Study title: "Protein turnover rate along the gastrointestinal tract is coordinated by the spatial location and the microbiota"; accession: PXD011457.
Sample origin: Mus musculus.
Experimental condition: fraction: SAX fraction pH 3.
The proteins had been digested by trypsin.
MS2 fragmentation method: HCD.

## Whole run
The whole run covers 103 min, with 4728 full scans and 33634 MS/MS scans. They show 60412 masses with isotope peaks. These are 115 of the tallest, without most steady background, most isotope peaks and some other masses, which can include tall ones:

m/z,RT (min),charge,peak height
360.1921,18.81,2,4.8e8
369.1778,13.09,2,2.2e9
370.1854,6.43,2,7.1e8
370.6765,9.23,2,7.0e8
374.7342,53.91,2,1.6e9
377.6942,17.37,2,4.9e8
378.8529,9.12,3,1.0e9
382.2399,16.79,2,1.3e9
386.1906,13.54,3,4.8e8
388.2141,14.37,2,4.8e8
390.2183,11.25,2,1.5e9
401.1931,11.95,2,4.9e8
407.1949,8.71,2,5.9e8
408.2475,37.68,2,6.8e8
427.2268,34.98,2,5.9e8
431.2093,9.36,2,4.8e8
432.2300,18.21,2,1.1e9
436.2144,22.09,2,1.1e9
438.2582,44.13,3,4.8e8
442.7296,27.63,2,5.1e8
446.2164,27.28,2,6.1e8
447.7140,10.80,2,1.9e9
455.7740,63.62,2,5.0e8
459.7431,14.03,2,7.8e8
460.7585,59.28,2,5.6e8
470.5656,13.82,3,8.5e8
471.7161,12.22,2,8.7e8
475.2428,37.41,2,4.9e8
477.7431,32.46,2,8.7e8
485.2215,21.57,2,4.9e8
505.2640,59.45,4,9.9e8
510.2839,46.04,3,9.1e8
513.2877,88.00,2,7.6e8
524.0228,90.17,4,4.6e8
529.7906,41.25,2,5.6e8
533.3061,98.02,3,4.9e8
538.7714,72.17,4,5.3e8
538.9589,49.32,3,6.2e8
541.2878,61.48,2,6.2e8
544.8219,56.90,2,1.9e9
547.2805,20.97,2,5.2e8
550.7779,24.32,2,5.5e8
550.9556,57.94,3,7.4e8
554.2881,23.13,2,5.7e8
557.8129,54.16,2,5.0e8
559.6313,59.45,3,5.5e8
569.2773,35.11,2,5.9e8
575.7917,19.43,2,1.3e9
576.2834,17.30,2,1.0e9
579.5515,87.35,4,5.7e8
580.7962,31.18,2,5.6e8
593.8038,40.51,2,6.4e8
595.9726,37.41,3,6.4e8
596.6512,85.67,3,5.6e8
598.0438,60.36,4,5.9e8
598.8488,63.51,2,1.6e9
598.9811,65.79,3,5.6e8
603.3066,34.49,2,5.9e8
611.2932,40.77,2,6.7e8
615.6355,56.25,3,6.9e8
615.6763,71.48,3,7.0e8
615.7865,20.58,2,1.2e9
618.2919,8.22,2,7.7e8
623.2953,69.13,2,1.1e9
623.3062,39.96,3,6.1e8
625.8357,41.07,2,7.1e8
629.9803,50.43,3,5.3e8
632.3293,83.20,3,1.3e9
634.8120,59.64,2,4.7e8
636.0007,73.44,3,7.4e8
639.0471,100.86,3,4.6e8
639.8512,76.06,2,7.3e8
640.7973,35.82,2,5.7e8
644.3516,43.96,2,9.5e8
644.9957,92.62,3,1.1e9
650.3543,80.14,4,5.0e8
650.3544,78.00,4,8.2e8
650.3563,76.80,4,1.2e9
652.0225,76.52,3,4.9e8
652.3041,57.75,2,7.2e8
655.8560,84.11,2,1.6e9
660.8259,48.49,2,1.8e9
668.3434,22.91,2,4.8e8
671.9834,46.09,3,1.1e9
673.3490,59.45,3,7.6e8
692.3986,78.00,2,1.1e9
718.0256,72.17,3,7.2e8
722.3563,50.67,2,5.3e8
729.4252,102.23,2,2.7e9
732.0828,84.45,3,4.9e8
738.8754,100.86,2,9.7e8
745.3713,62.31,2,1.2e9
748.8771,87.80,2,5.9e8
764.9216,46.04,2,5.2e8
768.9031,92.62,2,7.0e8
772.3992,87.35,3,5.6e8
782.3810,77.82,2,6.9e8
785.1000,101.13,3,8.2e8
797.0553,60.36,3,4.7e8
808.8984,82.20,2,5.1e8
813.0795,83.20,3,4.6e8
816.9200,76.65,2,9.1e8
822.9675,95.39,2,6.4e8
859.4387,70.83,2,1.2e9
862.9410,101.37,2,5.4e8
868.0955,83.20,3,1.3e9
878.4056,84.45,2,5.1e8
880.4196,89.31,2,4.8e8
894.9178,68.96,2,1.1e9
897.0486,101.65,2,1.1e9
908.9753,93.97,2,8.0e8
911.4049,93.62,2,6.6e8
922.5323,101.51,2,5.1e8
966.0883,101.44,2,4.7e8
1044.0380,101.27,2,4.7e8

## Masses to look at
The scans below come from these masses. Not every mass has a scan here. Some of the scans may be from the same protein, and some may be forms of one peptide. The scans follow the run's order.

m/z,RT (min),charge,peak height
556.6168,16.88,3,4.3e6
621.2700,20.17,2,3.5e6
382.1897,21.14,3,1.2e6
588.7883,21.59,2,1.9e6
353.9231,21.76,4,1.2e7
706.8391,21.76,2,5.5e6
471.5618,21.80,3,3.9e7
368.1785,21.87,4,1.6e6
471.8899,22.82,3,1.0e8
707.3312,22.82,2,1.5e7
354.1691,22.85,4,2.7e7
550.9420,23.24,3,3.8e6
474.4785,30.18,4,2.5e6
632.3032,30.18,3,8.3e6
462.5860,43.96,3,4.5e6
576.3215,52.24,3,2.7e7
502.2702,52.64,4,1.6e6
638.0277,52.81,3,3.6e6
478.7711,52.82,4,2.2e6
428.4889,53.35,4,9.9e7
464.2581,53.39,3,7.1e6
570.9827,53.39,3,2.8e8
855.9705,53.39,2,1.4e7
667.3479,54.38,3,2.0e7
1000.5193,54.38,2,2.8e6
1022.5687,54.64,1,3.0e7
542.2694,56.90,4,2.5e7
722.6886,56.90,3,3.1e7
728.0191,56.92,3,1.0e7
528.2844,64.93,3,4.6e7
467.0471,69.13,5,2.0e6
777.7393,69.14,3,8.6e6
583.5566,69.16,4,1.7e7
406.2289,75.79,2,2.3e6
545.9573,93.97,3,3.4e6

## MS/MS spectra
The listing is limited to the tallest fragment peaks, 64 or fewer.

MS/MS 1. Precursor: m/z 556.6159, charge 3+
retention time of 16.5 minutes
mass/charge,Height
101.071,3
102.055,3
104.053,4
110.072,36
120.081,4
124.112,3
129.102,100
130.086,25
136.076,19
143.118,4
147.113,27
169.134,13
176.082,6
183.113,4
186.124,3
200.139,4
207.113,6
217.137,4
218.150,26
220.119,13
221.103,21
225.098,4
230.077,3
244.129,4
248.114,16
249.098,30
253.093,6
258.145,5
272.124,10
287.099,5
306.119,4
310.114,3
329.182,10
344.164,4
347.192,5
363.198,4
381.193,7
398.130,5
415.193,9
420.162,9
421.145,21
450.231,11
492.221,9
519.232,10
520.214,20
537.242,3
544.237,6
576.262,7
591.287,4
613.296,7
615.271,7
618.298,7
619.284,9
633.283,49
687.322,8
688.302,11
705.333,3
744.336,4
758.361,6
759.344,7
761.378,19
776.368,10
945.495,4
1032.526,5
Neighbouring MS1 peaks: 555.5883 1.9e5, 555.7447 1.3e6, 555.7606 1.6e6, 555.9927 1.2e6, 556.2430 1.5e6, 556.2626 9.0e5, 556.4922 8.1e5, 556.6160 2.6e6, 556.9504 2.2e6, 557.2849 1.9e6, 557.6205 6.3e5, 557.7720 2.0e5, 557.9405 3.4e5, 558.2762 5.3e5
Call: QHGDVVSAIKGGGDEAK - almost certain, 99%
Protein: Na(+)/H(+) exchange regulatory cofactor NHE-RF1 (Nherf1, P70441)
Fragment annotation: 101.071 is a1, 102.055 is immonium E, 110.072 is immonium H, 129.102 is y1-H2O, 130.086 is y1-NH3, 147.113 is y1, 186.124 is KG internal, 200.139 is y2-H2O, 218.150 is y2, 230.077 is GGD internal, 248.114 is b2-H2O, 249.098 is b2-NH3, 258.145 is VSA internal, 272.124 is GDV internal, 287.099 is GGGD internal, 306.119 is b3-NH3, 310.114 is HGD internal, 329.182 is y3-H2O, 347.192 is y3, 381.193 is y8^2, 420.162 is b4-H2O, 421.145 is b4-NH3, 520.214 is b5-NH3, 537.242 is b5, 576.262 is y6, 615.271 is y7-H2O, 618.298 is b6-H2O, 619.284 is b6-NH3, 633.283 is y7, 705.333 is b7-H2O, 761.378 is y8, 776.368 is b8-H2O, 945.495 is y10, 1032.526 is y11
Probably co-isolated: LMDHGQSHPDDKDMYSTRS, 4+, precursor 555.74. Ions: 363.198 is y3, 450.231 is y4, 613.296 is y5, 744.336 is y6

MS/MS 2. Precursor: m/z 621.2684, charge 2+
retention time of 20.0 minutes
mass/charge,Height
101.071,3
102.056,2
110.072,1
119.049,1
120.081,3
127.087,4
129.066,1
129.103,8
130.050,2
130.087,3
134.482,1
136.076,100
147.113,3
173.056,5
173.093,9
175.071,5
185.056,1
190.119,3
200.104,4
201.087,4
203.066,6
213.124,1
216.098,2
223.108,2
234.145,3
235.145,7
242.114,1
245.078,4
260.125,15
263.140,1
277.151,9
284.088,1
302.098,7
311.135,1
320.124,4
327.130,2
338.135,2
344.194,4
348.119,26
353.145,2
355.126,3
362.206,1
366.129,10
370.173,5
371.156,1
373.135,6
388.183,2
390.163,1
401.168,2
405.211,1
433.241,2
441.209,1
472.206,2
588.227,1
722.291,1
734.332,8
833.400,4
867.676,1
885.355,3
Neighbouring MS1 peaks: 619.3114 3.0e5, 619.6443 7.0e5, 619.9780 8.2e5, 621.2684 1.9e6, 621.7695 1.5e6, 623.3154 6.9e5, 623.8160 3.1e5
Call: not identified

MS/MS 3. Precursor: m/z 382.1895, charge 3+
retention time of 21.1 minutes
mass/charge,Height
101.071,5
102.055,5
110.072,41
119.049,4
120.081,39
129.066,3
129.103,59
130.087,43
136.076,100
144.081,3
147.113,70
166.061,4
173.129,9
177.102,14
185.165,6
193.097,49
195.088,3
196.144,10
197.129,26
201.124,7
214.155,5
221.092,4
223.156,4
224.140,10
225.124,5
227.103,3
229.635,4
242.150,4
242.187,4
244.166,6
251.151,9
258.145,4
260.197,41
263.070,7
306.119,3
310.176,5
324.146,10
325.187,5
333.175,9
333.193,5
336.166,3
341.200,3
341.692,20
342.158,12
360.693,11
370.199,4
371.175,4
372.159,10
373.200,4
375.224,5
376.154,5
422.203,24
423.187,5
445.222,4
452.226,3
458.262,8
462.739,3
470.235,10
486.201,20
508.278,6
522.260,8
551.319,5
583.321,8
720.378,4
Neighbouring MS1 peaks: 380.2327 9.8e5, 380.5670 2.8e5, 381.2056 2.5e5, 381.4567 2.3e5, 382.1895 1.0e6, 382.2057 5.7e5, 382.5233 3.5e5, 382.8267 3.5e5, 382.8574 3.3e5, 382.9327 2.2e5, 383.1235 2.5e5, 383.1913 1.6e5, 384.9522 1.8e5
Call: GYGFHLHGEK - almost certain, 99%
Protein: Na(+)/H(+) exchange regulatory cofactor NHE-RF1 (Nherf1, P70441) (or a close relative)
Fragment annotation: 102.055 is immonium E, 110.072 is immonium H, 120.081 is immonium F, 129.103 is y1-H2O, 130.087 is y1-NH3, 136.076 is immonium Y, 147.113 is y1, 193.097 is a2, 195.088 is HG internal, 221.092 is b2, 223.156 is HL-CO internal, 251.151 is HL internal, 258.145 is y2-H2O, 333.175 is y3, 342.158 is GFH internal, 360.693 is y6^2, 452.226 is y4-H2O, 462.739 is y8^2, 470.235 is y4, 583.321 is y5, 720.378 is y6

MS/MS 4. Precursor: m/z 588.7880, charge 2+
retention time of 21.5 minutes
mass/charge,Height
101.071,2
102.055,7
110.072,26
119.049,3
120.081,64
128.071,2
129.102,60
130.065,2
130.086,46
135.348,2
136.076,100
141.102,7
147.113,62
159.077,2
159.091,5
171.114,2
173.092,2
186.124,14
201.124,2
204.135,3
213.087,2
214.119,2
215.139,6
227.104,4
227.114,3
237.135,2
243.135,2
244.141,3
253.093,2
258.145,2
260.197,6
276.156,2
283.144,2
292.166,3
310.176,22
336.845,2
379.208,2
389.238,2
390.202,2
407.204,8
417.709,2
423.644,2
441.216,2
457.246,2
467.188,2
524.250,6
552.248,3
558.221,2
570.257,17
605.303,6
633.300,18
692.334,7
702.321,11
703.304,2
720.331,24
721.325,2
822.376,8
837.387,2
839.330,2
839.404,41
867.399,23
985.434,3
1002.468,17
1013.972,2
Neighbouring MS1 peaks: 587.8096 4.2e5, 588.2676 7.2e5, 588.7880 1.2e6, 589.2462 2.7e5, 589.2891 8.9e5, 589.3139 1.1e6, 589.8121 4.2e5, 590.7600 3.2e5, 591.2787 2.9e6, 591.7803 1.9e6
Call: RSYPESFYK - almost certain, 99%
Protein: Occludin (Ocln, Q61146)
Fragment annotation: 102.055 is immonium E, 120.081 is immonium F, 129.102 is y1-H2O, 130.086 is y1-NH3, 136.076 is immonium Y, 147.113 is y1, 227.104 is PE internal, 227.114 is b2-NH3, 244.141 is b2, 292.166 is y2-H2O, 310.176 is y2, 379.208 is a3, 407.204 is b3, 457.246 is y3, 605.303 is a5, 633.300 is b5, 692.334 is a6, 702.321 is b6-H2O, 703.304 is b6-NH3, 720.331 is b6, 839.404 is a7, 867.399 is b7

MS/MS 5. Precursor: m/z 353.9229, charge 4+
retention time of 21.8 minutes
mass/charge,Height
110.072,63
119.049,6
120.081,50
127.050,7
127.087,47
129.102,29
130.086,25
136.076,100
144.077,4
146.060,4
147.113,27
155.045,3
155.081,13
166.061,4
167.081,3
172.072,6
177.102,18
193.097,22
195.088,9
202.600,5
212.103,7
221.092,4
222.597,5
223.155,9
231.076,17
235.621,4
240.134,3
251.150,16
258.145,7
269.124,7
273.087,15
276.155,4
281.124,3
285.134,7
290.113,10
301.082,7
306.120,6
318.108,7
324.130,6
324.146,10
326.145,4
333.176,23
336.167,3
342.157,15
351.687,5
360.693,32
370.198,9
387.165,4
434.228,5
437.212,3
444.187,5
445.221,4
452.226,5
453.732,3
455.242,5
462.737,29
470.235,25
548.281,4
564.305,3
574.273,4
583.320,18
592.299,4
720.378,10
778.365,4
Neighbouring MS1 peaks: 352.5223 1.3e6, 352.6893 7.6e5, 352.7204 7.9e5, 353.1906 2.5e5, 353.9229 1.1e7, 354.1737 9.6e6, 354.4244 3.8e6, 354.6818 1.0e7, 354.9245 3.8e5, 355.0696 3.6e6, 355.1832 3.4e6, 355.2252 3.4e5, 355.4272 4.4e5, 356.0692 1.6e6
Relative to scan 3, the neutral mass is about 268.12 Da heavier. Shared peaks include that scan's y1, y3, y4, y5, y6, y6^2 and y8^2.
Call: GPNGYGFHLHGEK - almost certain, 99%
Protein: Na(+)/H(+) exchange regulatory cofactor NHE-RF1 (Nherf1, P70441)
Fragment annotation: 110.072 is immonium H, 120.081 is immonium F, 127.087 is a2, 129.102 is y1-H2O, 130.086 is y1-NH3, 136.076 is immonium Y, 144.077 is NG-CO internal, 147.113 is y1, 155.081 is b2, 172.072 is NG internal, 193.097 is GY-CO internal, 195.088 is HG internal, 212.103 is PN internal, 221.092 is GY internal, 223.155 is HL-CO internal, 235.621 is y4^2, 251.150 is HL internal, 258.145 is y2-H2O, 269.124 is b3, 276.155 is y2, 285.134 is FH internal, 306.120 is HGE-H2O internal, 324.130 is HGE internal, 326.145 is b4, 333.176 is y3, 342.157 is GFH internal, 351.687 is y6-H2O^2, 360.693 is y6^2, 434.228 is y7^2, 437.212 is LHGE internal, 452.226 is y4-H2O, 453.732 is y8-H2O^2, 455.242 is GFHL internal, 462.737 is y8^2, 470.235 is y4, 583.320 is y5, 720.378 is y6

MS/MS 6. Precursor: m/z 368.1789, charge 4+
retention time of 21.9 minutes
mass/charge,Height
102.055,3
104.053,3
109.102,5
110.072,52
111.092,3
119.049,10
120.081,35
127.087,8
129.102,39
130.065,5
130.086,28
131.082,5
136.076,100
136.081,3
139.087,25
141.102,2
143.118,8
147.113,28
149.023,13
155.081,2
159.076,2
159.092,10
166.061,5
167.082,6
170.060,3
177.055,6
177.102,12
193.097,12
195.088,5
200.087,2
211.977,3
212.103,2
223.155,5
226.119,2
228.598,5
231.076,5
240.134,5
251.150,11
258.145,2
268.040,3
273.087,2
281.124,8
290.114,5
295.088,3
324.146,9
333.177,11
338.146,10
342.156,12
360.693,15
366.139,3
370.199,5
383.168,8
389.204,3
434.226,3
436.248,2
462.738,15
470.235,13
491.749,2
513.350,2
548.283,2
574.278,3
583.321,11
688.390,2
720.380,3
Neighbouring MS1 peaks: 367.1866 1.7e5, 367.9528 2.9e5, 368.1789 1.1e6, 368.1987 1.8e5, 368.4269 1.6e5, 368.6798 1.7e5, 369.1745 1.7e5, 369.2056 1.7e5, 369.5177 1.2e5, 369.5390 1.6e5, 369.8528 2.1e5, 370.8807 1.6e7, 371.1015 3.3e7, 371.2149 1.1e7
Against scan 5, this peptide measures about 57.02 Da heavier. The peaks in common include that scan's y1, y3, y4, y5, y6, y6^2, y7^2 and y8^2. Moved by the same mass: that scan's b2 to 212.103, b4 to 383.168.
Call: (+57.02)-GPNGYGFHLHGEK - more likely than not, 70%
Protein: Na(+)/H(+) exchange regulatory cofactor NHE-RF1 (Nherf1, P70441), if the peptide is right
Fragment annotation: 102.055 is immonium E, 110.072 is immonium H, 120.081 is immonium F, 129.102 is y1-H2O, 130.086 is y1-NH3, 136.076 is immonium Y, 147.113 is y1, 195.088 is HG internal, 212.103 is b2, 223.155 is HL-CO internal, 251.150 is HL internal, 258.145 is y2-H2O, 333.177 is y3, 342.156 is GFH internal, 360.693 is y6^2, 366.139 is b4-NH3, 383.168 is b4, 434.226 is y7^2, 462.738 is y8^2, 470.235 is y4, 583.321 is y5, 720.380 is y6

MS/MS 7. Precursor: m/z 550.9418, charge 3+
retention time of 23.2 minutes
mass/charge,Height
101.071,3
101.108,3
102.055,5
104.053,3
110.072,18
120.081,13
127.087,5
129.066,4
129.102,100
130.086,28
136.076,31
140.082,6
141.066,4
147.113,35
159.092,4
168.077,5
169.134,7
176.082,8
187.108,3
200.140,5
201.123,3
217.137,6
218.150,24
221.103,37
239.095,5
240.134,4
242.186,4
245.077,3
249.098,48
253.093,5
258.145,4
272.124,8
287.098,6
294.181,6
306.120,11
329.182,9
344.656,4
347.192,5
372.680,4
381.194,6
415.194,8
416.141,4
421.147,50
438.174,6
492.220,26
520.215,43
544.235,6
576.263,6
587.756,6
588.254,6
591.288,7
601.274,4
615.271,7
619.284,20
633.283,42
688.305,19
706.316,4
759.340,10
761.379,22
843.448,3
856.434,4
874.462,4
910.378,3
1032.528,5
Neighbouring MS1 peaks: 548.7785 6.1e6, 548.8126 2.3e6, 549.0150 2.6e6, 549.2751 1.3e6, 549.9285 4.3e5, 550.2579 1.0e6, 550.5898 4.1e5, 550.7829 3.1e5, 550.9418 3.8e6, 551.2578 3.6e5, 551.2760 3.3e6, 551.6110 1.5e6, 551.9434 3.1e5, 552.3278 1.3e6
Against scan 1, this peptide measures about 17.02 Da lighter. The peaks in common include that scan's y1, y2, y3, y6, y7, y8, y8^2 and y11. Shifted by that mass: scan 1's b5 to 520.215.
Call: (-17.03)-QHGDVVSAIKGGGDEAK - almost certain, 99%
Protein: Na(+)/H(+) exchange regulatory cofactor NHE-RF1 (Nherf1, P70441)
Fragment annotation: 101.071 is immonium Q, 101.108 is immonium K, 102.055 is immonium E, 110.072 is immonium H, 129.102 is y1-H2O, 130.086 is y1-NH3, 147.113 is y1, 187.108 is VS internal, 200.140 is y2-H2O, 201.123 is y2-NH3, 218.150 is y2, 221.103 is a2, 240.134 is VSA-H2O internal, 242.186 is IK internal, 245.077 is DE internal, 249.098 is b2, 258.145 is VSA internal, 272.124 is GDV internal, 287.098 is GGGD internal, 306.120 is b3, 329.182 is y3-H2O, 344.656 is b7-H2O^2, 347.192 is y3, 372.680 is y8-NH3^2, 381.194 is y8^2, 421.147 is b4, 492.220 is a5, 520.215 is b5, 576.263 is y6, 591.288 is a6, 601.274 is b6-H2O, 615.271 is y7-H2O, 619.284 is b6, 633.283 is y7, 688.305 is b7-H2O, 706.316 is b7, 759.340 is b8-H2O, 761.379 is y8, 874.462 is y9, 1032.528 is y11

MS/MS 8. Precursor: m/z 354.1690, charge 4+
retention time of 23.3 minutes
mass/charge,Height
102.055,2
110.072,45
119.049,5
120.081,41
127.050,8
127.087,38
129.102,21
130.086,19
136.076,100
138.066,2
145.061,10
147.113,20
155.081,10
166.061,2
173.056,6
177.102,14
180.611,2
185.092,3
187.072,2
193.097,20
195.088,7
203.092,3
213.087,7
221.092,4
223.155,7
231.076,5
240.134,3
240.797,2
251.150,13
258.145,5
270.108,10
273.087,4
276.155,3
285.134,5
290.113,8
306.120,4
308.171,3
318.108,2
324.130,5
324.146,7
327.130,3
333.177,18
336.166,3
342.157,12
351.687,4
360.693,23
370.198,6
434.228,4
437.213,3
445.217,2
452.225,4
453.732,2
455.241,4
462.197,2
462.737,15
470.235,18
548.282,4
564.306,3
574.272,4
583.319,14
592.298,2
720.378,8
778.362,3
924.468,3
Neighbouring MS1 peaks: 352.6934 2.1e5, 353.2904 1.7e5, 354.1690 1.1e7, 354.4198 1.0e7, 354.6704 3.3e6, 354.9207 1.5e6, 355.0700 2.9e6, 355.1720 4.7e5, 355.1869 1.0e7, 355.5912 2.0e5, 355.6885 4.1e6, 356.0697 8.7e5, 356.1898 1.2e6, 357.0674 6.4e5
Relative to scan 5, the neutral mass is about 0.98 Da heavier. The peaks in common include that scan's y2, y3, y4, y5, y6, y6^2, y7^2 and y8^2. Moved by the same mass: scan 5's b3 to 270.108, b4 to 327.130.
Call: GPN(+0.98)GYGFHLHGEK - almost certain, 98%
Protein: Na(+)/H(+) exchange regulatory cofactor NHE-RF1 (Nherf1, P70441)
Fragment annotation: 102.055 is immonium E, 110.072 is immonium H, 120.081 is immonium F, 127.087 is a2, 129.102 is y1-H2O, 130.086 is y1-NH3, 136.076 is immonium Y, 145.061 is N(+0.98)G-CO internal, 147.113 is y1, 155.081 is b2, 173.056 is N(+0.98)G internal, 185.092 is PN(+0.98)-CO internal, 187.072 is GE internal, 193.097 is GY-CO internal, 195.088 is HG internal, 213.087 is PN(+0.98) internal, 221.092 is GY internal, 223.155 is HL-CO internal, 240.797 is y6^3, 251.150 is HL internal, 258.145 is y2-H2O, 270.108 is b3, 276.155 is y2, 285.134 is FH internal, 306.120 is HGE-H2O internal, 308.171 is LHG internal, 324.130 is HGE internal, 327.130 is b4, 333.177 is y3, 342.157 is GFH internal, 351.687 is y6-H2O^2, 360.693 is y6^2, 434.228 is y7^2, 437.213 is LHGE internal, 452.225 is y4-H2O, 453.732 is y8-H2O^2, 455.241 is GFHL internal, 462.737 is y8^2, 470.235 is y4, 583.319 is y5, 720.378 is y6, 924.468 is y8

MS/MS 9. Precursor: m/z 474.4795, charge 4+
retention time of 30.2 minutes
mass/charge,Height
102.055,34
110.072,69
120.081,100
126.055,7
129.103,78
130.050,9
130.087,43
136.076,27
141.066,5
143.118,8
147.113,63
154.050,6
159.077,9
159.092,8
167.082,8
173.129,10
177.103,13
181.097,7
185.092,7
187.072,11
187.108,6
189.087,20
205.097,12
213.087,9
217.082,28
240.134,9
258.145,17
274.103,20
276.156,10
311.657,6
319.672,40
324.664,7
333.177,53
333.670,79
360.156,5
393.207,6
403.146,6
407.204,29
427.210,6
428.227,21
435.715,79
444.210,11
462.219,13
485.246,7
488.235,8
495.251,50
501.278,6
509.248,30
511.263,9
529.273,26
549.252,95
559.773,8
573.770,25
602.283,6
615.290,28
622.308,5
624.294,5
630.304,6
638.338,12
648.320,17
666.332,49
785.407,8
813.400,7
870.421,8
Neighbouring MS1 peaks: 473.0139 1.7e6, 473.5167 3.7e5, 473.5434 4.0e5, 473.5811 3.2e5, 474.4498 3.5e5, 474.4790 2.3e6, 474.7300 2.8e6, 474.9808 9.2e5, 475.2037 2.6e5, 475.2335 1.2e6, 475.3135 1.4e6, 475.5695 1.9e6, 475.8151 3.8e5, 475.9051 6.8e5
Call: RAAETHFGFETVSEGEK - almost certain, 99%
Protein: 2-methoxy-6-polyprenyl-1,4-benzoquinol methylase, mitochondrial (Coq5, Q9CXI0)
Fragment annotation: 102.055 is immonium E, 110.072 is immonium H, 120.081 is immonium F, 129.103 is y1-H2O, 130.087 is y1-NH3, 147.113 is y1, 159.077 is EG-CO internal, 177.103 is FG-CO internal, 187.072 is EG internal, 187.108 is VS internal, 189.087 is SE-CO internal, 205.097 is FG internal, 217.082 is SE internal, 258.145 is y2-H2O, 274.103 is SEG internal, 276.156 is y2, 324.664 is y6^2, 333.177 is y3, 333.670 is b6^2, 403.146 is SEGE internal, 407.204 is b7^2, 428.227 is b4, 435.715 is b8^2, 444.210 is y4-H2O, 462.219 is y4, 501.278 is a5, 509.248 is b9^2, 511.263 is b5-H2O, 529.273 is b5, 549.252 is y5, 573.770 is b10^2, 615.290 is y11^2, 624.294 is b11^2, 630.304 is y6-H2O, 638.338 is a6, 648.320 is y6, 666.332 is b6, 785.407 is a7, 813.400 is b7, 870.421 is b8

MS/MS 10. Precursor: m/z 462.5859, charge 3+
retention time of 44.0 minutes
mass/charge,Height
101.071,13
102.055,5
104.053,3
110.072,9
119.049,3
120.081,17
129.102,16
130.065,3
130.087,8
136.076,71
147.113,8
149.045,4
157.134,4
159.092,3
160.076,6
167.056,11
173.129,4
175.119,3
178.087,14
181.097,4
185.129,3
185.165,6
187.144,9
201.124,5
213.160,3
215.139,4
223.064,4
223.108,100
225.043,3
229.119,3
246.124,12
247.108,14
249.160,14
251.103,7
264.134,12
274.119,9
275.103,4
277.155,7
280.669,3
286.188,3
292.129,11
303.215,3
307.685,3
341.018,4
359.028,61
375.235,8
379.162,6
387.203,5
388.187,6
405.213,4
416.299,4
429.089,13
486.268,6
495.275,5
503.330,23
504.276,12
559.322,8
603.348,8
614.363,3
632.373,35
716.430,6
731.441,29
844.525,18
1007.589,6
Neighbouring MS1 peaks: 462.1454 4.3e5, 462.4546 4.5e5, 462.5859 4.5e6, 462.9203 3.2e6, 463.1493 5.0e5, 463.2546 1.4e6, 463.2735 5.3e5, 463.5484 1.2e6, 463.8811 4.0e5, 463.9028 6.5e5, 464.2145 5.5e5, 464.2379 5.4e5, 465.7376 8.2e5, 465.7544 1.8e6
Call: SYQYLVESIRK - almost certain, 99%
Protein: 2-methoxy-6-polyprenyl-1,4-benzoquinol methylase, mitochondrial (Coq5, Q9CXI0)
Fragment annotation: 101.071 is immonium Q, 102.055 is immonium E, 129.102 is y1-H2O, 130.087 is y1-NH3, 136.076 is immonium Y, 147.113 is y1, 173.129 is SI-CO internal, 185.165 is LV-CO internal, 201.124 is SI internal, 213.160 is LV internal, 223.108 is a2, 229.119 is VE internal, 249.160 is YL-CO internal, 251.103 is b2, 264.134 is YQ-CO internal, 277.155 is YL internal, 286.188 is y2-NH3, 292.129 is YQ internal, 303.215 is y2, 307.685 is y5-H2O^2, 379.162 is b3, 405.213 is QYL internal, 416.299 is y3, 486.268 is ESIR internal, 503.330 is y4, 559.322 is y9-H2O^2, 614.363 is y5-H2O, 632.373 is y5, 731.441 is y6, 844.525 is y7, 1007.589 is y8

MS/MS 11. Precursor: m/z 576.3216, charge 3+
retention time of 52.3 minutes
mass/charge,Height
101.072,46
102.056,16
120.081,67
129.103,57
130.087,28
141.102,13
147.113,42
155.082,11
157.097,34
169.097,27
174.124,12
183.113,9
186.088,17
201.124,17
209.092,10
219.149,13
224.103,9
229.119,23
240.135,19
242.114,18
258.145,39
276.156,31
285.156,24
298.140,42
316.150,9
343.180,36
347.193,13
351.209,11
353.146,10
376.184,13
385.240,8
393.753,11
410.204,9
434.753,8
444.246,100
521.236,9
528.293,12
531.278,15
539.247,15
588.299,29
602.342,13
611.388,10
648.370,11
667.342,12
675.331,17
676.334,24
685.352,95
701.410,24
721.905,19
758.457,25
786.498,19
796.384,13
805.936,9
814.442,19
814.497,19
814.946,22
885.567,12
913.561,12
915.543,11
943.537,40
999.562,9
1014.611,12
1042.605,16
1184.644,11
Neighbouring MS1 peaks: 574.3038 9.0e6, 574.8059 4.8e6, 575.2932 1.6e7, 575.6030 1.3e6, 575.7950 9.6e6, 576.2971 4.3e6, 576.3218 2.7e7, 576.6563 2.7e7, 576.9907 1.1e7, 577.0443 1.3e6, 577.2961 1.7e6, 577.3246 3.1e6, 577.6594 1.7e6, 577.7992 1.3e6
Call: VGQFIRLVEPGSPAEK - almost certain, 99%
Protein: Na(+)/H(+) exchange regulatory cofactor NHE-RF1 (Nherf1, P70441)
Fragment annotation: 101.072 is immonium Q, 102.056 is immonium E, 120.081 is immonium F, 129.103 is a2, 130.087 is y1-NH3, 141.102 is PA-CO internal, 147.113 is y1, 155.082 is PG internal, 157.097 is b2, 169.097 is PA internal, 186.088 is GQ internal, 201.124 is VE-CO internal, 224.103 is PGS-H2O internal, 229.119 is VE internal, 242.114 is PGS internal, 258.145 is y2-H2O, 276.156 is y2, 285.156 is b3, 298.140 is PAE internal, 343.180 is y7^2, 347.193 is y3, 351.209 is b6^2, 410.204 is PGSPA internal, 444.246 is y4, 531.278 is y5, 539.247 is PGSPAE internal, 588.299 is y6, 648.370 is y12^2, 667.342 is y7-H2O, 685.352 is y7, 701.410 is b6, 721.905 is y13^2, 786.498 is a7, 796.384 is y8-H2O, 805.936 is y15-NH3^2, 814.442 is y15^2, 814.497 is b7, 814.946 is y15^2 13C, 885.567 is a8, 913.561 is b8, 1014.611 is a9, 1042.605 is b9

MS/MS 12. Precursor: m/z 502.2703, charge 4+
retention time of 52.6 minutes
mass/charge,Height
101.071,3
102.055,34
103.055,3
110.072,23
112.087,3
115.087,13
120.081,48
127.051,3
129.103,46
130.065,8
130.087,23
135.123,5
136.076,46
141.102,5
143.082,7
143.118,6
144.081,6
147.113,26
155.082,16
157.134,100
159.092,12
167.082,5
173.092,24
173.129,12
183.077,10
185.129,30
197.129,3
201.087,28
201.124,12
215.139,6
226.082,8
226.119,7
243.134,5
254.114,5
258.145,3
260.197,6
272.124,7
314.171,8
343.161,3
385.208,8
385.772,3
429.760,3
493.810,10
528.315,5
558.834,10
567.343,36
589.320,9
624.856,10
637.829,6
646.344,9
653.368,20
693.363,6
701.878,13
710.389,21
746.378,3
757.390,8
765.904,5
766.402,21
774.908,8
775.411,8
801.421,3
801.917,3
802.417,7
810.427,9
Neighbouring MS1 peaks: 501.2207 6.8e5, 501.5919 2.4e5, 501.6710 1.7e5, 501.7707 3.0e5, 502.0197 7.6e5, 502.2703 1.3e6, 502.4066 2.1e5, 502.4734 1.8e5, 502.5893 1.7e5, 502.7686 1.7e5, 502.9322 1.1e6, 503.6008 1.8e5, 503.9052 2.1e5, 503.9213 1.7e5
Call: AIEAAENGDFSEVRRVLK isolated at M+2 - almost certain, 99%
Protein: Protein adenylyltransferase SelO, mitochondrial (Selenoo, Q9DBC0)
Fragment annotation: 102.055 is immonium E, 112.087 is immonium R-NH3, 115.087 is AA-CO internal, 120.081 is immonium F, 129.103 is y1-H2O, 130.087 is y1-NH3, 143.082 is AA internal, 147.113 is y1, 157.134 is a2, 173.092 is EA-CO internal, 183.077 is EA-H2O internal, 185.129 is b2, 201.087 is EA internal, 215.139 is IE-CO internal, 243.134 is IE internal, 254.114 is EAA-H2O internal, 260.197 is y2, 272.124 is EAA internal, 314.171 is b3, 385.208 is b4, 385.772 is y6^2, 493.810 is y8^2, 558.834 is y9-NH3^2, 567.343 is y9^2, 624.856 is y10^2, 653.368 is y11^2, 701.878 is y12-NH3^2, 710.389 is y12^2, 765.904 is y13-H2O^2, 766.402 is y13-NH3^2, 774.908 is y13^2, 775.411 is y13^2 13C, 801.421 is y14-H2O^2, 801.917 is y14-NH3^2, 802.417 is y14-NH3^2 13C, 810.427 is y14^2

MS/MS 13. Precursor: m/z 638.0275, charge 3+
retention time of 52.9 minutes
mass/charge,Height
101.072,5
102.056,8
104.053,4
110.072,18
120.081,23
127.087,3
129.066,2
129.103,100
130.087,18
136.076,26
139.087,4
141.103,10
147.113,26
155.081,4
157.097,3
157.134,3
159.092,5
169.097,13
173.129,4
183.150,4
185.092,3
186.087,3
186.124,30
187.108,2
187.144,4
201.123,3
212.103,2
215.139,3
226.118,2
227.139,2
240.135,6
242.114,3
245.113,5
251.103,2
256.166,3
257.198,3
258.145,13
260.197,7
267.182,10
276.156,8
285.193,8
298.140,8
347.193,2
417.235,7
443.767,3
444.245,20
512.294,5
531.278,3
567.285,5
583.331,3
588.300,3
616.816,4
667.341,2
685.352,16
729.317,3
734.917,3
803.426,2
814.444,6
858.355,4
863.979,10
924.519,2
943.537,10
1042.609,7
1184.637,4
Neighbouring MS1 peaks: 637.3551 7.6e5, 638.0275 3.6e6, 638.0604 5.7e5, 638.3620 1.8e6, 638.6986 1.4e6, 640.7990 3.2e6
Compared with scan 11, this peptide measures about 185.12 Da heavier. Recurring here: scan 11's y1, y2, y3, y4, y5, y6, y7 and y15^2. Moved by the same mass, divided by the ion's charge: scan 11's b6^2 to 443.767 (b8^2 here).
Call: GKVGQFIRLVEPGSPAEK - almost certain, 99%
Protein: Na(+)/H(+) exchange regulatory cofactor NHE-RF1 (Nherf1, P70441)
Fragment annotation: 101.072 is immonium Q, 102.056 is immonium E, 120.081 is immonium F, 127.087 is PG-CO internal, 129.103 is y1-H2O, 130.087 is y1-NH3, 147.113 is y1, 155.081 is PG internal, 157.097 is VG internal, 169.097 is b2-NH3, 185.092 is SP internal, 186.087 is GQ internal, 186.124 is b2, 242.114 is PGS internal, 257.198 is a3, 258.145 is y2-H2O, 267.182 is b3-H2O, 276.156 is y2, 285.193 is b3, 298.140 is PAE internal, 347.193 is y3, 443.767 is b8^2, 444.245 is y4, 531.278 is y5, 588.300 is y6, 667.341 is y7-H2O, 685.352 is y7, 734.917 is b14^2, 814.444 is y15^2, 863.979 is y16^2

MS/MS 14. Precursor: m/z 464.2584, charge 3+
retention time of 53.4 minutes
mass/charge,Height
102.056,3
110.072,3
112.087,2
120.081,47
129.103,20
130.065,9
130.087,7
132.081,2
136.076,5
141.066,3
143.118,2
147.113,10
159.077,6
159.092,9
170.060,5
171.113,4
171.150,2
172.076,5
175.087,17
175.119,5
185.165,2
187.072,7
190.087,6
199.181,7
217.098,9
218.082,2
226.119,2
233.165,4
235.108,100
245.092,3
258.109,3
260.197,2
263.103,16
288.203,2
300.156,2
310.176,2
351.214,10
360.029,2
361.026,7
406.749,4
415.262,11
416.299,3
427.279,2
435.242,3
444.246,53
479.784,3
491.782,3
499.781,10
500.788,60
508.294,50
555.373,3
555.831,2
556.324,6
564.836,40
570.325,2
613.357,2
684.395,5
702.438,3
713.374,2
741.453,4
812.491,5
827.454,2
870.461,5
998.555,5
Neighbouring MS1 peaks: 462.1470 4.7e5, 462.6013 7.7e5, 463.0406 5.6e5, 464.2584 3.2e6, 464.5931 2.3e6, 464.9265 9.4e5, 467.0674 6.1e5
Call: DFIGEAWRLRK - almost certain, 99%
Protein: L-threonine aldolase (Tha1, Q6XPS7)
Fragment annotation: 102.056 is immonium E, 112.087 is immonium R-NH3, 120.081 is immonium F, 129.103 is y1-H2O, 130.087 is y1-NH3, 143.118 is IG-CO internal, 147.113 is y1, 159.077 is GE-CO internal, 159.092 is immonium W, 171.113 is IG internal, 187.072 is GE internal, 235.108 is a2, 245.092 is b2-H2O, 258.109 is GEA internal, 263.103 is b2, 300.156 is IGE internal, 406.749 is y6-NH3^2, 415.262 is y6^2, 416.299 is y3, 479.784 is y7^2, 499.781 is y8-NH3^2, 508.294 is y8^2, 555.373 is y4-NH3, 555.831 is y9-H2O^2, 556.324 is y9-NH3^2, 564.836 is y9^2, 741.453 is y5-NH3, 812.491 is y6-NH3, 998.555 is y8-NH3

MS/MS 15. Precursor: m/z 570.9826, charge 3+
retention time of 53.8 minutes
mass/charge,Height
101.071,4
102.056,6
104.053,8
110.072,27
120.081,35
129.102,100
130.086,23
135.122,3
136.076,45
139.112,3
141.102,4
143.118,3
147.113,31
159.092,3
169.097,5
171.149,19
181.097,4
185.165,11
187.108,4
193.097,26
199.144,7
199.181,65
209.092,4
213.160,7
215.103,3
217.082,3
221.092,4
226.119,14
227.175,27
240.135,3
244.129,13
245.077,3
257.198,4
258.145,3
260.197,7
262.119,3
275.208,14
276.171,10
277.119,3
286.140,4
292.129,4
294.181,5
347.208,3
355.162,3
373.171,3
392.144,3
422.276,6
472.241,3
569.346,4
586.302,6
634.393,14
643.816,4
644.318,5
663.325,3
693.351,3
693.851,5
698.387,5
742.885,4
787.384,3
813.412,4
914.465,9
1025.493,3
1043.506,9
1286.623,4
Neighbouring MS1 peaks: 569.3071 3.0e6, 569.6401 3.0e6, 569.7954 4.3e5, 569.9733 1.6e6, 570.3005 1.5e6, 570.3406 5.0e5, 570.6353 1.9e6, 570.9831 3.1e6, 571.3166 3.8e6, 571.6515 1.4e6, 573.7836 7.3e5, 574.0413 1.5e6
Call: LLVVDKETDEFFKK - almost certain, 99%
Protein: Na(+)/H(+) exchange regulatory cofactor NHE-RF1 (Nherf1, P70441)
Fragment annotation: 102.056 is immonium E, 120.081 is immonium F, 129.102 is y1-H2O, 130.086 is y1-NH3, 147.113 is y1, 199.181 is a2, 227.175 is b2, 257.198 is y2-H2O, 275.208 is y2, 355.162 is DKE-H2O internal, 373.171 is DKE internal, 392.144 is DEF internal, 422.276 is y3, 472.241 is VDKE internal, 569.346 is y4, 586.302 is y9^2, 643.816 is y10^2, 644.318 is y10^2 13C, 693.351 is y11^2, 693.851 is y11^2 13C, 698.387 is y5, 742.885 is y12^2, 813.412 is y6, 914.465 is y7, 1025.493 is y8-H2O, 1043.506 is y8, 1286.623 is y10

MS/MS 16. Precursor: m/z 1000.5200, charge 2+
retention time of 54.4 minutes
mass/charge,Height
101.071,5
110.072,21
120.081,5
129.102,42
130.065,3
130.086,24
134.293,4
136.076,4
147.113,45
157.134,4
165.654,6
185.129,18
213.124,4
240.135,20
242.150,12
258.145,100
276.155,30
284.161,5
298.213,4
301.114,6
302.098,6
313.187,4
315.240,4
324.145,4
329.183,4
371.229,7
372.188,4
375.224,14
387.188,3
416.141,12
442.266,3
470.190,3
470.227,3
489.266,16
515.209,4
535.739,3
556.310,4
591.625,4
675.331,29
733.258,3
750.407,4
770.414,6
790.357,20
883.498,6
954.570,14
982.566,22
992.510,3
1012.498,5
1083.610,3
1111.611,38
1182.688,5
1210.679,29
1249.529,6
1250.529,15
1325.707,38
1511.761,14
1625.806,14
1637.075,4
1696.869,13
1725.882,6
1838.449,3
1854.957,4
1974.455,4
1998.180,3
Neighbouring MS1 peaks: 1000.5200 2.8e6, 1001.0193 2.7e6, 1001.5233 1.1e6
Call: SGLLAGDRLVEVN(+0.98)GENVEK - almost certain, 99%
Protein: Na(+)/H(+) exchange regulatory cofactor NHE-RF1 (Nherf1, P70441)
Fragment annotation: 129.102 is y1-H2O, 130.086 is y1-NH3, 147.113 is y1, 157.134 is LA-CO internal, 185.129 is LA internal, 240.135 is b3-H2O, 242.150 is LAG internal, 258.145 is b3, 276.155 is y2, 298.213 is LLA internal, 301.114 is GEN internal, 302.098 is N(+0.98)GE internal, 371.229 is b4, 375.224 is y3, 416.141 is N(+0.98)GEN internal, 442.266 is b5, 489.266 is y4, 556.310 is b11^2, 675.331 is y6, 770.414 is b8, 790.357 is y7, 883.498 is b9, 954.570 is a10, 982.566 is b10, 1083.610 is a11, 1111.611 is b11, 1182.688 is a12, 1210.679 is b12, 1325.707 is b13, 1511.761 is b15, 1625.806 is b16

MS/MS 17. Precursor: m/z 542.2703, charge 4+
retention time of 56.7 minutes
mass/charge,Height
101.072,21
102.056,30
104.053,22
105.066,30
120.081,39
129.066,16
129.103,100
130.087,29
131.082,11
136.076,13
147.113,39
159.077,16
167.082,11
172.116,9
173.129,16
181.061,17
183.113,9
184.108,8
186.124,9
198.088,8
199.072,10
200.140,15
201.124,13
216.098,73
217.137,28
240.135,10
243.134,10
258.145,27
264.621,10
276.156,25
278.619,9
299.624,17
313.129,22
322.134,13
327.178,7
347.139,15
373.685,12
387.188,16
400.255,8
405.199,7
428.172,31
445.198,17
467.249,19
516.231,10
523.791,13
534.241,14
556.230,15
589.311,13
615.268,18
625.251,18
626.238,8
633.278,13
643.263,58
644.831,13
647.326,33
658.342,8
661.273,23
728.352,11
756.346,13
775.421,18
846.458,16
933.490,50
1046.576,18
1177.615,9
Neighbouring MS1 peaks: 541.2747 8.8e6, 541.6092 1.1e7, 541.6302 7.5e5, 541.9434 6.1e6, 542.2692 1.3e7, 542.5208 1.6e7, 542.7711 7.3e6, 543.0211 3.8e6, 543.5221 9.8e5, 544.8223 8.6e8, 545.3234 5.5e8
Call: EC(+57.02)RQSLSQMLSAKLEEEK - almost certain, 99%
Protein: Coatomer subunit beta (Copb1, Q9JIF7)
Fragment annotation: 101.072 is immonium Q, 102.056 is a1, 104.053 is immonium M, 129.103 is y1-H2O, 130.087 is y1-NH3, 131.082 is SA-CO internal, 147.113 is y1, 159.077 is SA internal, 173.129 is SL-CO internal, 183.113 is SL-H2O internal, 198.088 is QS-H2O internal, 200.140 is AK internal, 201.124 is SL internal, 216.098 is QS internal, 243.134 is LE internal, 258.145 is y2-H2O, 276.156 is y2, 278.619 is b4-H2O^2, 322.134 is b5-H2O^2, 347.139 is SQM internal, 387.188 is y3-H2O, 400.255 is LSAK internal, 405.199 is y3, 428.172 is b3-H2O, 445.198 is C(+57.02)RQ internal, 467.249 is y8^2, 516.231 is y4-H2O, 523.791 is y9^2, 534.241 is y4, 556.230 is b4-H2O, 589.311 is y10^2, 633.278 is a5, 643.263 is b5-H2O, 644.831 is y11-NH3^2, 647.326 is y5, 661.273 is b5, 756.346 is b6-H2O, 775.421 is y6, 846.458 is y7, 933.490 is y8, 1046.576 is y9, 1177.615 is y10

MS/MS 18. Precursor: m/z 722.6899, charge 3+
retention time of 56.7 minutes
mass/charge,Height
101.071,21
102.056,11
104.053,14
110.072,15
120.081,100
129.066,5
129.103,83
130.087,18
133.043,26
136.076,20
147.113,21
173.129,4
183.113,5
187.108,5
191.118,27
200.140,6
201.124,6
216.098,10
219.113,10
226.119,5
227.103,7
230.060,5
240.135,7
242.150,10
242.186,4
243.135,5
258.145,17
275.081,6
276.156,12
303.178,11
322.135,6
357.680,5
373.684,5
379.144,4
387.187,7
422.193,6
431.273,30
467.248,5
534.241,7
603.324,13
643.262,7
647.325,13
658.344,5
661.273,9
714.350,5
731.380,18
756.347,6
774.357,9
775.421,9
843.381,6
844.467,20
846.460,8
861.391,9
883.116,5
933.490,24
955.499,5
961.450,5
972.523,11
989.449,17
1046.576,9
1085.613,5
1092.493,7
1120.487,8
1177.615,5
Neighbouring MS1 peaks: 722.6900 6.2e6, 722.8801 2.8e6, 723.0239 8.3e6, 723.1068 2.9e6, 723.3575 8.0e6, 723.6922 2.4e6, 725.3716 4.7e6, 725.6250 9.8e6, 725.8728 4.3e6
The same neutral mass as scan 17, in a different charge state and at about the same time. Shared peaks include that scan's y4, y5, y6, y7, y8, y8^2, y9 and y10.
Call: EC(+57.02)RQSLSQMLSAKLEEEK - almost certain, 99%
Protein: Coatomer subunit beta (Copb1, Q9JIF7)
Fragment annotation: 101.071 is immonium Q, 102.056 is a1, 104.053 is immonium M, 129.103 is y1-H2O, 130.087 is y1-NH3, 133.043 is immonium C(cam), 147.113 is y1, 258.145 is y2-H2O, 276.156 is y2, 322.135 is b5-H2O^2, 387.187 is y3-H2O, 422.193 is b7-H2O^2, 467.248 is y8^2, 534.241 is y4, 643.262 is b5-H2O, 647.325 is y5, 661.273 is b5, 756.347 is b6-H2O, 774.357 is b6, 775.421 is y6, 843.381 is b7-H2O, 846.460 is y7, 861.391 is b7, 933.490 is y8, 961.450 is a8, 989.449 is b8, 1046.576 is y9, 1092.493 is a9, 1120.487 is b9, 1177.615 is y10

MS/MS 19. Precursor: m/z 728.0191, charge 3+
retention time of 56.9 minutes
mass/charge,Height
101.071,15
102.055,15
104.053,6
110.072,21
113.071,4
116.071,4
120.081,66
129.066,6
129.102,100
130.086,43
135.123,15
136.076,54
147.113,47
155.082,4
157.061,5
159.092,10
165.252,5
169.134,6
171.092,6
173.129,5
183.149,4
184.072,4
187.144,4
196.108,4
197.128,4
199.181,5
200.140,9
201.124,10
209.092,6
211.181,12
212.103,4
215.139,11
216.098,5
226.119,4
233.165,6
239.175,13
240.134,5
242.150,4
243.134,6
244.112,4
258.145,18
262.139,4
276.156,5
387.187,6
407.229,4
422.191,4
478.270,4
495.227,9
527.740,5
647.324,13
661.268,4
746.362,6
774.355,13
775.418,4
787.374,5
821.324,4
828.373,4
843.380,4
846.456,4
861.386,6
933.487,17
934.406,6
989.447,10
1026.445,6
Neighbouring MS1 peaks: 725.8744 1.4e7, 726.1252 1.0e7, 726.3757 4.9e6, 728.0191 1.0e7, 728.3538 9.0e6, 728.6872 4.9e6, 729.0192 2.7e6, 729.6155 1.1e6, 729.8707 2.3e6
Compared with scan 17, the neutral mass is about 15.98 Da heavier. The peaks in common include that scan's b5, y1, y2, y5, y6, y7 and y8.
Call: EC(+57.02)RQSLSQM(+15.99)LSAKLEEEK - almost certain, 99%
Protein: Coatomer subunit beta (Copb1, Q9JIF7)
Fragment annotation: 101.071 is immonium Q, 102.055 is a1, 104.053 is immonium M, 129.102 is y1-H2O, 130.086 is y1-NH3, 147.113 is y1, 258.145 is y2-H2O, 276.156 is y2, 387.187 is y3-H2O, 422.191 is b7-H2O^2, 495.227 is b8^2, 647.324 is y5, 661.268 is b5, 746.362 is a6, 774.355 is b6, 775.418 is y6, 843.380 is b7-H2O, 846.456 is y7, 861.386 is b7, 933.487 is y8, 989.447 is b8

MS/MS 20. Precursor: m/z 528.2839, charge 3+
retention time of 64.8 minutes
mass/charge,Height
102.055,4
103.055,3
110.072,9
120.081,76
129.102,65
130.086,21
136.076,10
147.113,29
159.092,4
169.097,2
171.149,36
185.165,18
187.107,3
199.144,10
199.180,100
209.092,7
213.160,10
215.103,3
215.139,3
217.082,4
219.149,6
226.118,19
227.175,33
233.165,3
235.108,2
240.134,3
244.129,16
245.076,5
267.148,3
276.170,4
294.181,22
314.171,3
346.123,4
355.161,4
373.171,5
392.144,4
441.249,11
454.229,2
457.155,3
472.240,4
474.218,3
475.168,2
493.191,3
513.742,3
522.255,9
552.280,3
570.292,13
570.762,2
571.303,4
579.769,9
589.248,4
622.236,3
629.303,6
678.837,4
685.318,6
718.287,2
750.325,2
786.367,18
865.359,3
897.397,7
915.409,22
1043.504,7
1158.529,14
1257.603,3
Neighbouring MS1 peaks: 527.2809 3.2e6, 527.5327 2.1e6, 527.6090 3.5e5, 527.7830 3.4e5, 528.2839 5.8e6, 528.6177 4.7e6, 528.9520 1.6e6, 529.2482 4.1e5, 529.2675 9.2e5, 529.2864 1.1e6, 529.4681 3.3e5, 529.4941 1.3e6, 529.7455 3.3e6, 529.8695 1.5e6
Compared with scan 15, the neutral mass is about 128.10 Da lighter. Shared peaks include scan 15's b2 and y1. Shifted by that mass: that scan's y3 to 294.181 (y2 here), y4 to 441.249 (y3 here), y5 to 570.292 (y4 here), y6 to 685.318 (y5 here), y7 to 786.367 (y6 here).
Call: LLVVDKETDEFFK - almost certain, 99%
Protein: Na(+)/H(+) exchange regulatory cofactor NHE-RF1 (Nherf1, P70441)
Fragment annotation: 102.055 is immonium E, 120.081 is immonium F, 129.102 is y1-H2O, 130.086 is y1-NH3, 147.113 is y1, 171.149 is VV-CO internal, 185.165 is LV-CO internal, 187.107 is VD-CO internal, 199.144 is VV internal, 199.180 is a2, 213.160 is LV internal, 215.103 is VD internal, 217.082 is TD internal, 227.175 is b2, 244.129 is DK internal, 245.076 is DE internal, 276.170 is y2-H2O, 294.181 is y2, 314.171 is VVD internal, 346.123 is ETD internal, 355.161 is DKE-H2O internal, 373.171 is DKE internal, 392.144 is DEF internal, 441.249 is y3, 472.240 is VDKE internal, 474.218 is DKET internal, 475.168 is ETDE internal, 493.191 is TDEF internal, 513.742 is y8-NH3^2, 522.255 is y8^2, 552.280 is y4-H2O, 570.292 is y4, 570.762 is y9-H2O^2, 579.769 is y9^2, 629.303 is y10^2, 678.837 is y11^2, 685.318 is y5, 786.367 is y6, 897.397 is y7-H2O, 915.409 is y7, 1043.504 is y8, 1158.529 is y9, 1257.603 is y10

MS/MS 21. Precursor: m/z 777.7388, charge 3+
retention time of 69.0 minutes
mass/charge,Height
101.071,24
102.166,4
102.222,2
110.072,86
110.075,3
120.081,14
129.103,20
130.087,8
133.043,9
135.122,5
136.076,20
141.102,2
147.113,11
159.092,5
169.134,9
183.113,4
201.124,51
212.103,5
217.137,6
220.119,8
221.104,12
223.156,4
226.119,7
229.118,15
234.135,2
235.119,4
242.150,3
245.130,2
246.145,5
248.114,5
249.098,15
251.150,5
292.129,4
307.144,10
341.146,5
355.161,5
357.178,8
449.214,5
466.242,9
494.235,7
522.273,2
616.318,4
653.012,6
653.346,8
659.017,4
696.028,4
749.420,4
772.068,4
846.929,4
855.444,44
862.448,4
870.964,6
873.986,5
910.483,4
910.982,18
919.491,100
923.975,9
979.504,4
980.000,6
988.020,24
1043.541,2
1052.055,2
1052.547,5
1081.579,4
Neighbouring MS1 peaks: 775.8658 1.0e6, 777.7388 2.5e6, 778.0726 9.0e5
Call: DLQHPNEFIRGSTLRFLC(+57.02)K - highly likely, 90%
Protein: Coatomer subunit beta (Copb1, Q9JIF7)
Fragment annotation: 101.071 is immonium Q, 110.072 is immonium H, 120.081 is immonium F, 129.103 is y1-H2O, 130.087 is y1-NH3, 133.043 is immonium C(cam), 147.113 is y1, 201.124 is a2, 212.103 is PN internal, 229.118 is b2, 235.119 is HP internal, 242.150 is LQ internal, 307.144 is y2, 341.146 is PNE internal, 357.178 is b3, 466.242 is a4, 494.235 is b4, 659.017 is y16^3, 749.420 is y12^2, 772.068 is p-NH3^3, 862.448 is y14-NH3^2, 870.964 is y14^2, 910.483 is y15-H2O^2, 910.982 is y15-NH3^2, 919.491 is y15^2, 979.504 is y16-NH3^2, 980.000 is y16-NH3^2 13C, 988.020 is y16^2, 1043.541 is y17-NH3^2, 1052.055 is y17^2, 1081.579 is y9

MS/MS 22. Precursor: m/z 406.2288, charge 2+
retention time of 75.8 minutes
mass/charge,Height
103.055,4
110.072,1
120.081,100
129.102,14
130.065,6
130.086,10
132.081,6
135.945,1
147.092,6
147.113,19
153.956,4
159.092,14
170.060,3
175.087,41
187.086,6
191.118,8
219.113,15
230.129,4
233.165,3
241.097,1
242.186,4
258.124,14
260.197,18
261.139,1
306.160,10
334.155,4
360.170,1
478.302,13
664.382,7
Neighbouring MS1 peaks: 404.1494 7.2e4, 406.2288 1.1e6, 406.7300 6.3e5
Call: AHPVM(+15.99)LK - highly likely, 90%
Protein: General transcription factor IIH subunit 4 (Gtf2h4, O70422)
Fragment annotation: 110.072 is immonium H, 129.102 is y1-H2O, 130.086 is y1-NH3, 147.113 is y1, 242.186 is y2-H2O, 260.197 is y2, 306.160 is b3

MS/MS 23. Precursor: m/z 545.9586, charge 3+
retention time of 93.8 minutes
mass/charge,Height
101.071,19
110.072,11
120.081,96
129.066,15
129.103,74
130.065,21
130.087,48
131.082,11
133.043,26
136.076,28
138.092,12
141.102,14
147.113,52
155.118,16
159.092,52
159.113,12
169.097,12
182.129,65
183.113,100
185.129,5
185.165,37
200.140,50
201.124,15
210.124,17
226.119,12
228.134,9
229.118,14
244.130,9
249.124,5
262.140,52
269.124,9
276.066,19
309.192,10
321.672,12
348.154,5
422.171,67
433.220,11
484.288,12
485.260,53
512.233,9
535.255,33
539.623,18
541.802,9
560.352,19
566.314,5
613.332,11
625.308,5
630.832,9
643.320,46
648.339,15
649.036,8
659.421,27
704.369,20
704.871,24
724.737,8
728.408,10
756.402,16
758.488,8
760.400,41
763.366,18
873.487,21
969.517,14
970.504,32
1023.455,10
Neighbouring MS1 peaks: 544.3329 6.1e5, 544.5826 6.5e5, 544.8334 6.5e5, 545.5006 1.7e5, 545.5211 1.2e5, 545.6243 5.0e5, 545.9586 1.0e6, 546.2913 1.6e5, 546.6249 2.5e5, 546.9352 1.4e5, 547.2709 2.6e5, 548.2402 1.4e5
Call: QVFERLVDIIC(+57.02)DK isolated at M+1 - almost certain, 99%
Protein: Ras-related protein Rab-3D (Rab3d, P35276)
Fragment annotation: 101.071 is a1, 120.081 is immonium F, 129.103 is y1-H2O, 130.087 is y1-NH3, 133.043 is immonium C(cam), 147.113 is y1, 200.140 is a2, 201.124 is DI-CO internal, 210.124 is b2-H2O, 228.134 is b2, 229.118 is DI internal, 244.130 is y2-H2O, 262.140 is y2, 276.066 is C(+57.02)D internal, 321.672 is b5-H2O^2, 422.171 is y3, 433.220 is FER internal, 484.288 is RLVD internal, 485.260 is b8-H2O^2, 535.255 is y4, 539.623 is p-H2O^3, 541.802 is b9-H2O^2, 566.314 is y9^2, 630.832 is y10^2, 643.320 is b5-NH3, 648.339 is y5, 704.369 is y11^2, 704.871 is y11^2 13C, 756.402 is b6-NH3, 763.366 is y6, 969.517 is b8-H2O, 970.504 is b8-NH3

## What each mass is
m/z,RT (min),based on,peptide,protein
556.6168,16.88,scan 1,QHGDVVSAIKGGGDEAK,Nherf1
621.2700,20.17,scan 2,unassigned,-
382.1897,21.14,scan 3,GYGFHLHGEK,Nherf1 (or a close relative)
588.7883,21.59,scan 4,RSYPESFYK,Ocln
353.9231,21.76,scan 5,GPNGYGFHLHGEK,Nherf1
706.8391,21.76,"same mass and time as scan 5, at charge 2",GPNGYGFHLHGEK,Nherf1
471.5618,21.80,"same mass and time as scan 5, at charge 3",GPNGYGFHLHGEK,Nherf1
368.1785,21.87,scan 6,(+57.02)-GPNGYGFHLHGEK (uncertain),"Nherf1, if the peptide is right"
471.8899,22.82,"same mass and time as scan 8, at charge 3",GPN(+0.98)GYGFHLHGEK,Nherf1
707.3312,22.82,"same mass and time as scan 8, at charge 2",GPN(+0.98)GYGFHLHGEK,Nherf1
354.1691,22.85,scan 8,GPN(+0.98)GYGFHLHGEK,Nherf1
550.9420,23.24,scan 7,(-17.03)-QHGDVVSAIKGGGDEAK,Nherf1
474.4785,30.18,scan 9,RAAETHFGFETVSEGEK,Coq5
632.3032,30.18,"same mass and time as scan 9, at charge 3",RAAETHFGFETVSEGEK,Coq5
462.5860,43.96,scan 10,SYQYLVESIRK,Coq5
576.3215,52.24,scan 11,VGQFIRLVEPGSPAEK,Nherf1
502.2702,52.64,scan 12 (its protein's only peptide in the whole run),AIEAAENGDFSEVRRVLK isolated at M+2,Selenoo (rests on one peptide)
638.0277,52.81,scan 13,GKVGQFIRLVEPGSPAEK,Nherf1
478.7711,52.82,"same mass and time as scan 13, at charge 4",GKVGQFIRLVEPGSPAEK,Nherf1
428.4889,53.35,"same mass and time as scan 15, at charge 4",LLVVDKETDEFFKK,Nherf1
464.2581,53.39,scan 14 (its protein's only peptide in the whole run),DFIGEAWRLRK,Tha1 (rests on one peptide)
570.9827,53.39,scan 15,LLVVDKETDEFFKK,Nherf1
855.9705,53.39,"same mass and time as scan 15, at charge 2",LLVVDKETDEFFKK,Nherf1
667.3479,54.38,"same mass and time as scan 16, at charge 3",SGLLAGDRLVEVN(+0.98)GENVEK,Nherf1
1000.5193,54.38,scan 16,SGLLAGDRLVEVN(+0.98)GENVEK,Nherf1
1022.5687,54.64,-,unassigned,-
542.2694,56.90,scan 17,EC(+57.02)RQSLSQMLSAKLEEEK,Copb1
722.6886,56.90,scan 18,EC(+57.02)RQSLSQMLSAKLEEEK,Copb1
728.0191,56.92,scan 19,EC(+57.02)RQSLSQM(+15.99)LSAKLEEEK,Copb1
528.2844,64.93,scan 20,LLVVDKETDEFFK,Nherf1
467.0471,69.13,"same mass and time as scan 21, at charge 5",DLQHPNEFIRGSTLRFLC(+57.02)K,Copb1
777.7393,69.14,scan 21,DLQHPNEFIRGSTLRFLC(+57.02)K,Copb1
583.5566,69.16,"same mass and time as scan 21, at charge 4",DLQHPNEFIRGSTLRFLC(+57.02)K,Copb1
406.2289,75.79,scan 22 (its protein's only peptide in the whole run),AHPVM(+15.99)LK,Gtf2h4 (rests on one peptide)
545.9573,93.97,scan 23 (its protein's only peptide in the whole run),QVFERLVDIIC(+57.02)DK isolated at M+1,Rab3d (rests on one peptide)

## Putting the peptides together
- Scans 1, 3, 5, 7, 8, 11, 13, 15, 16 and 20: 8 peptides of Na(+)/H(+) exchange regulatory cofactor NHE-RF1 (Nherf1, P70441). These scans cover residues 20-69 and 206-236 of its 355 residues. 1 of the peptides could also come from a close relative. Scan 6 may belong here too.
- Scans 9 and 10: 2 peptides of 2-methoxy-6-polyprenyl-1,4-benzoquinol methylase, mitochondrial (Coq5, Q9CXI0). These scans cover residues 48-64 and 280-290 of its 327 residues.
- Scans 17, 18, 19 and 21: 2 peptides of Coatomer subunit beta (Copb1, Q9JIF7). These scans cover residues 108-126 and 634-651 of its 953 residues.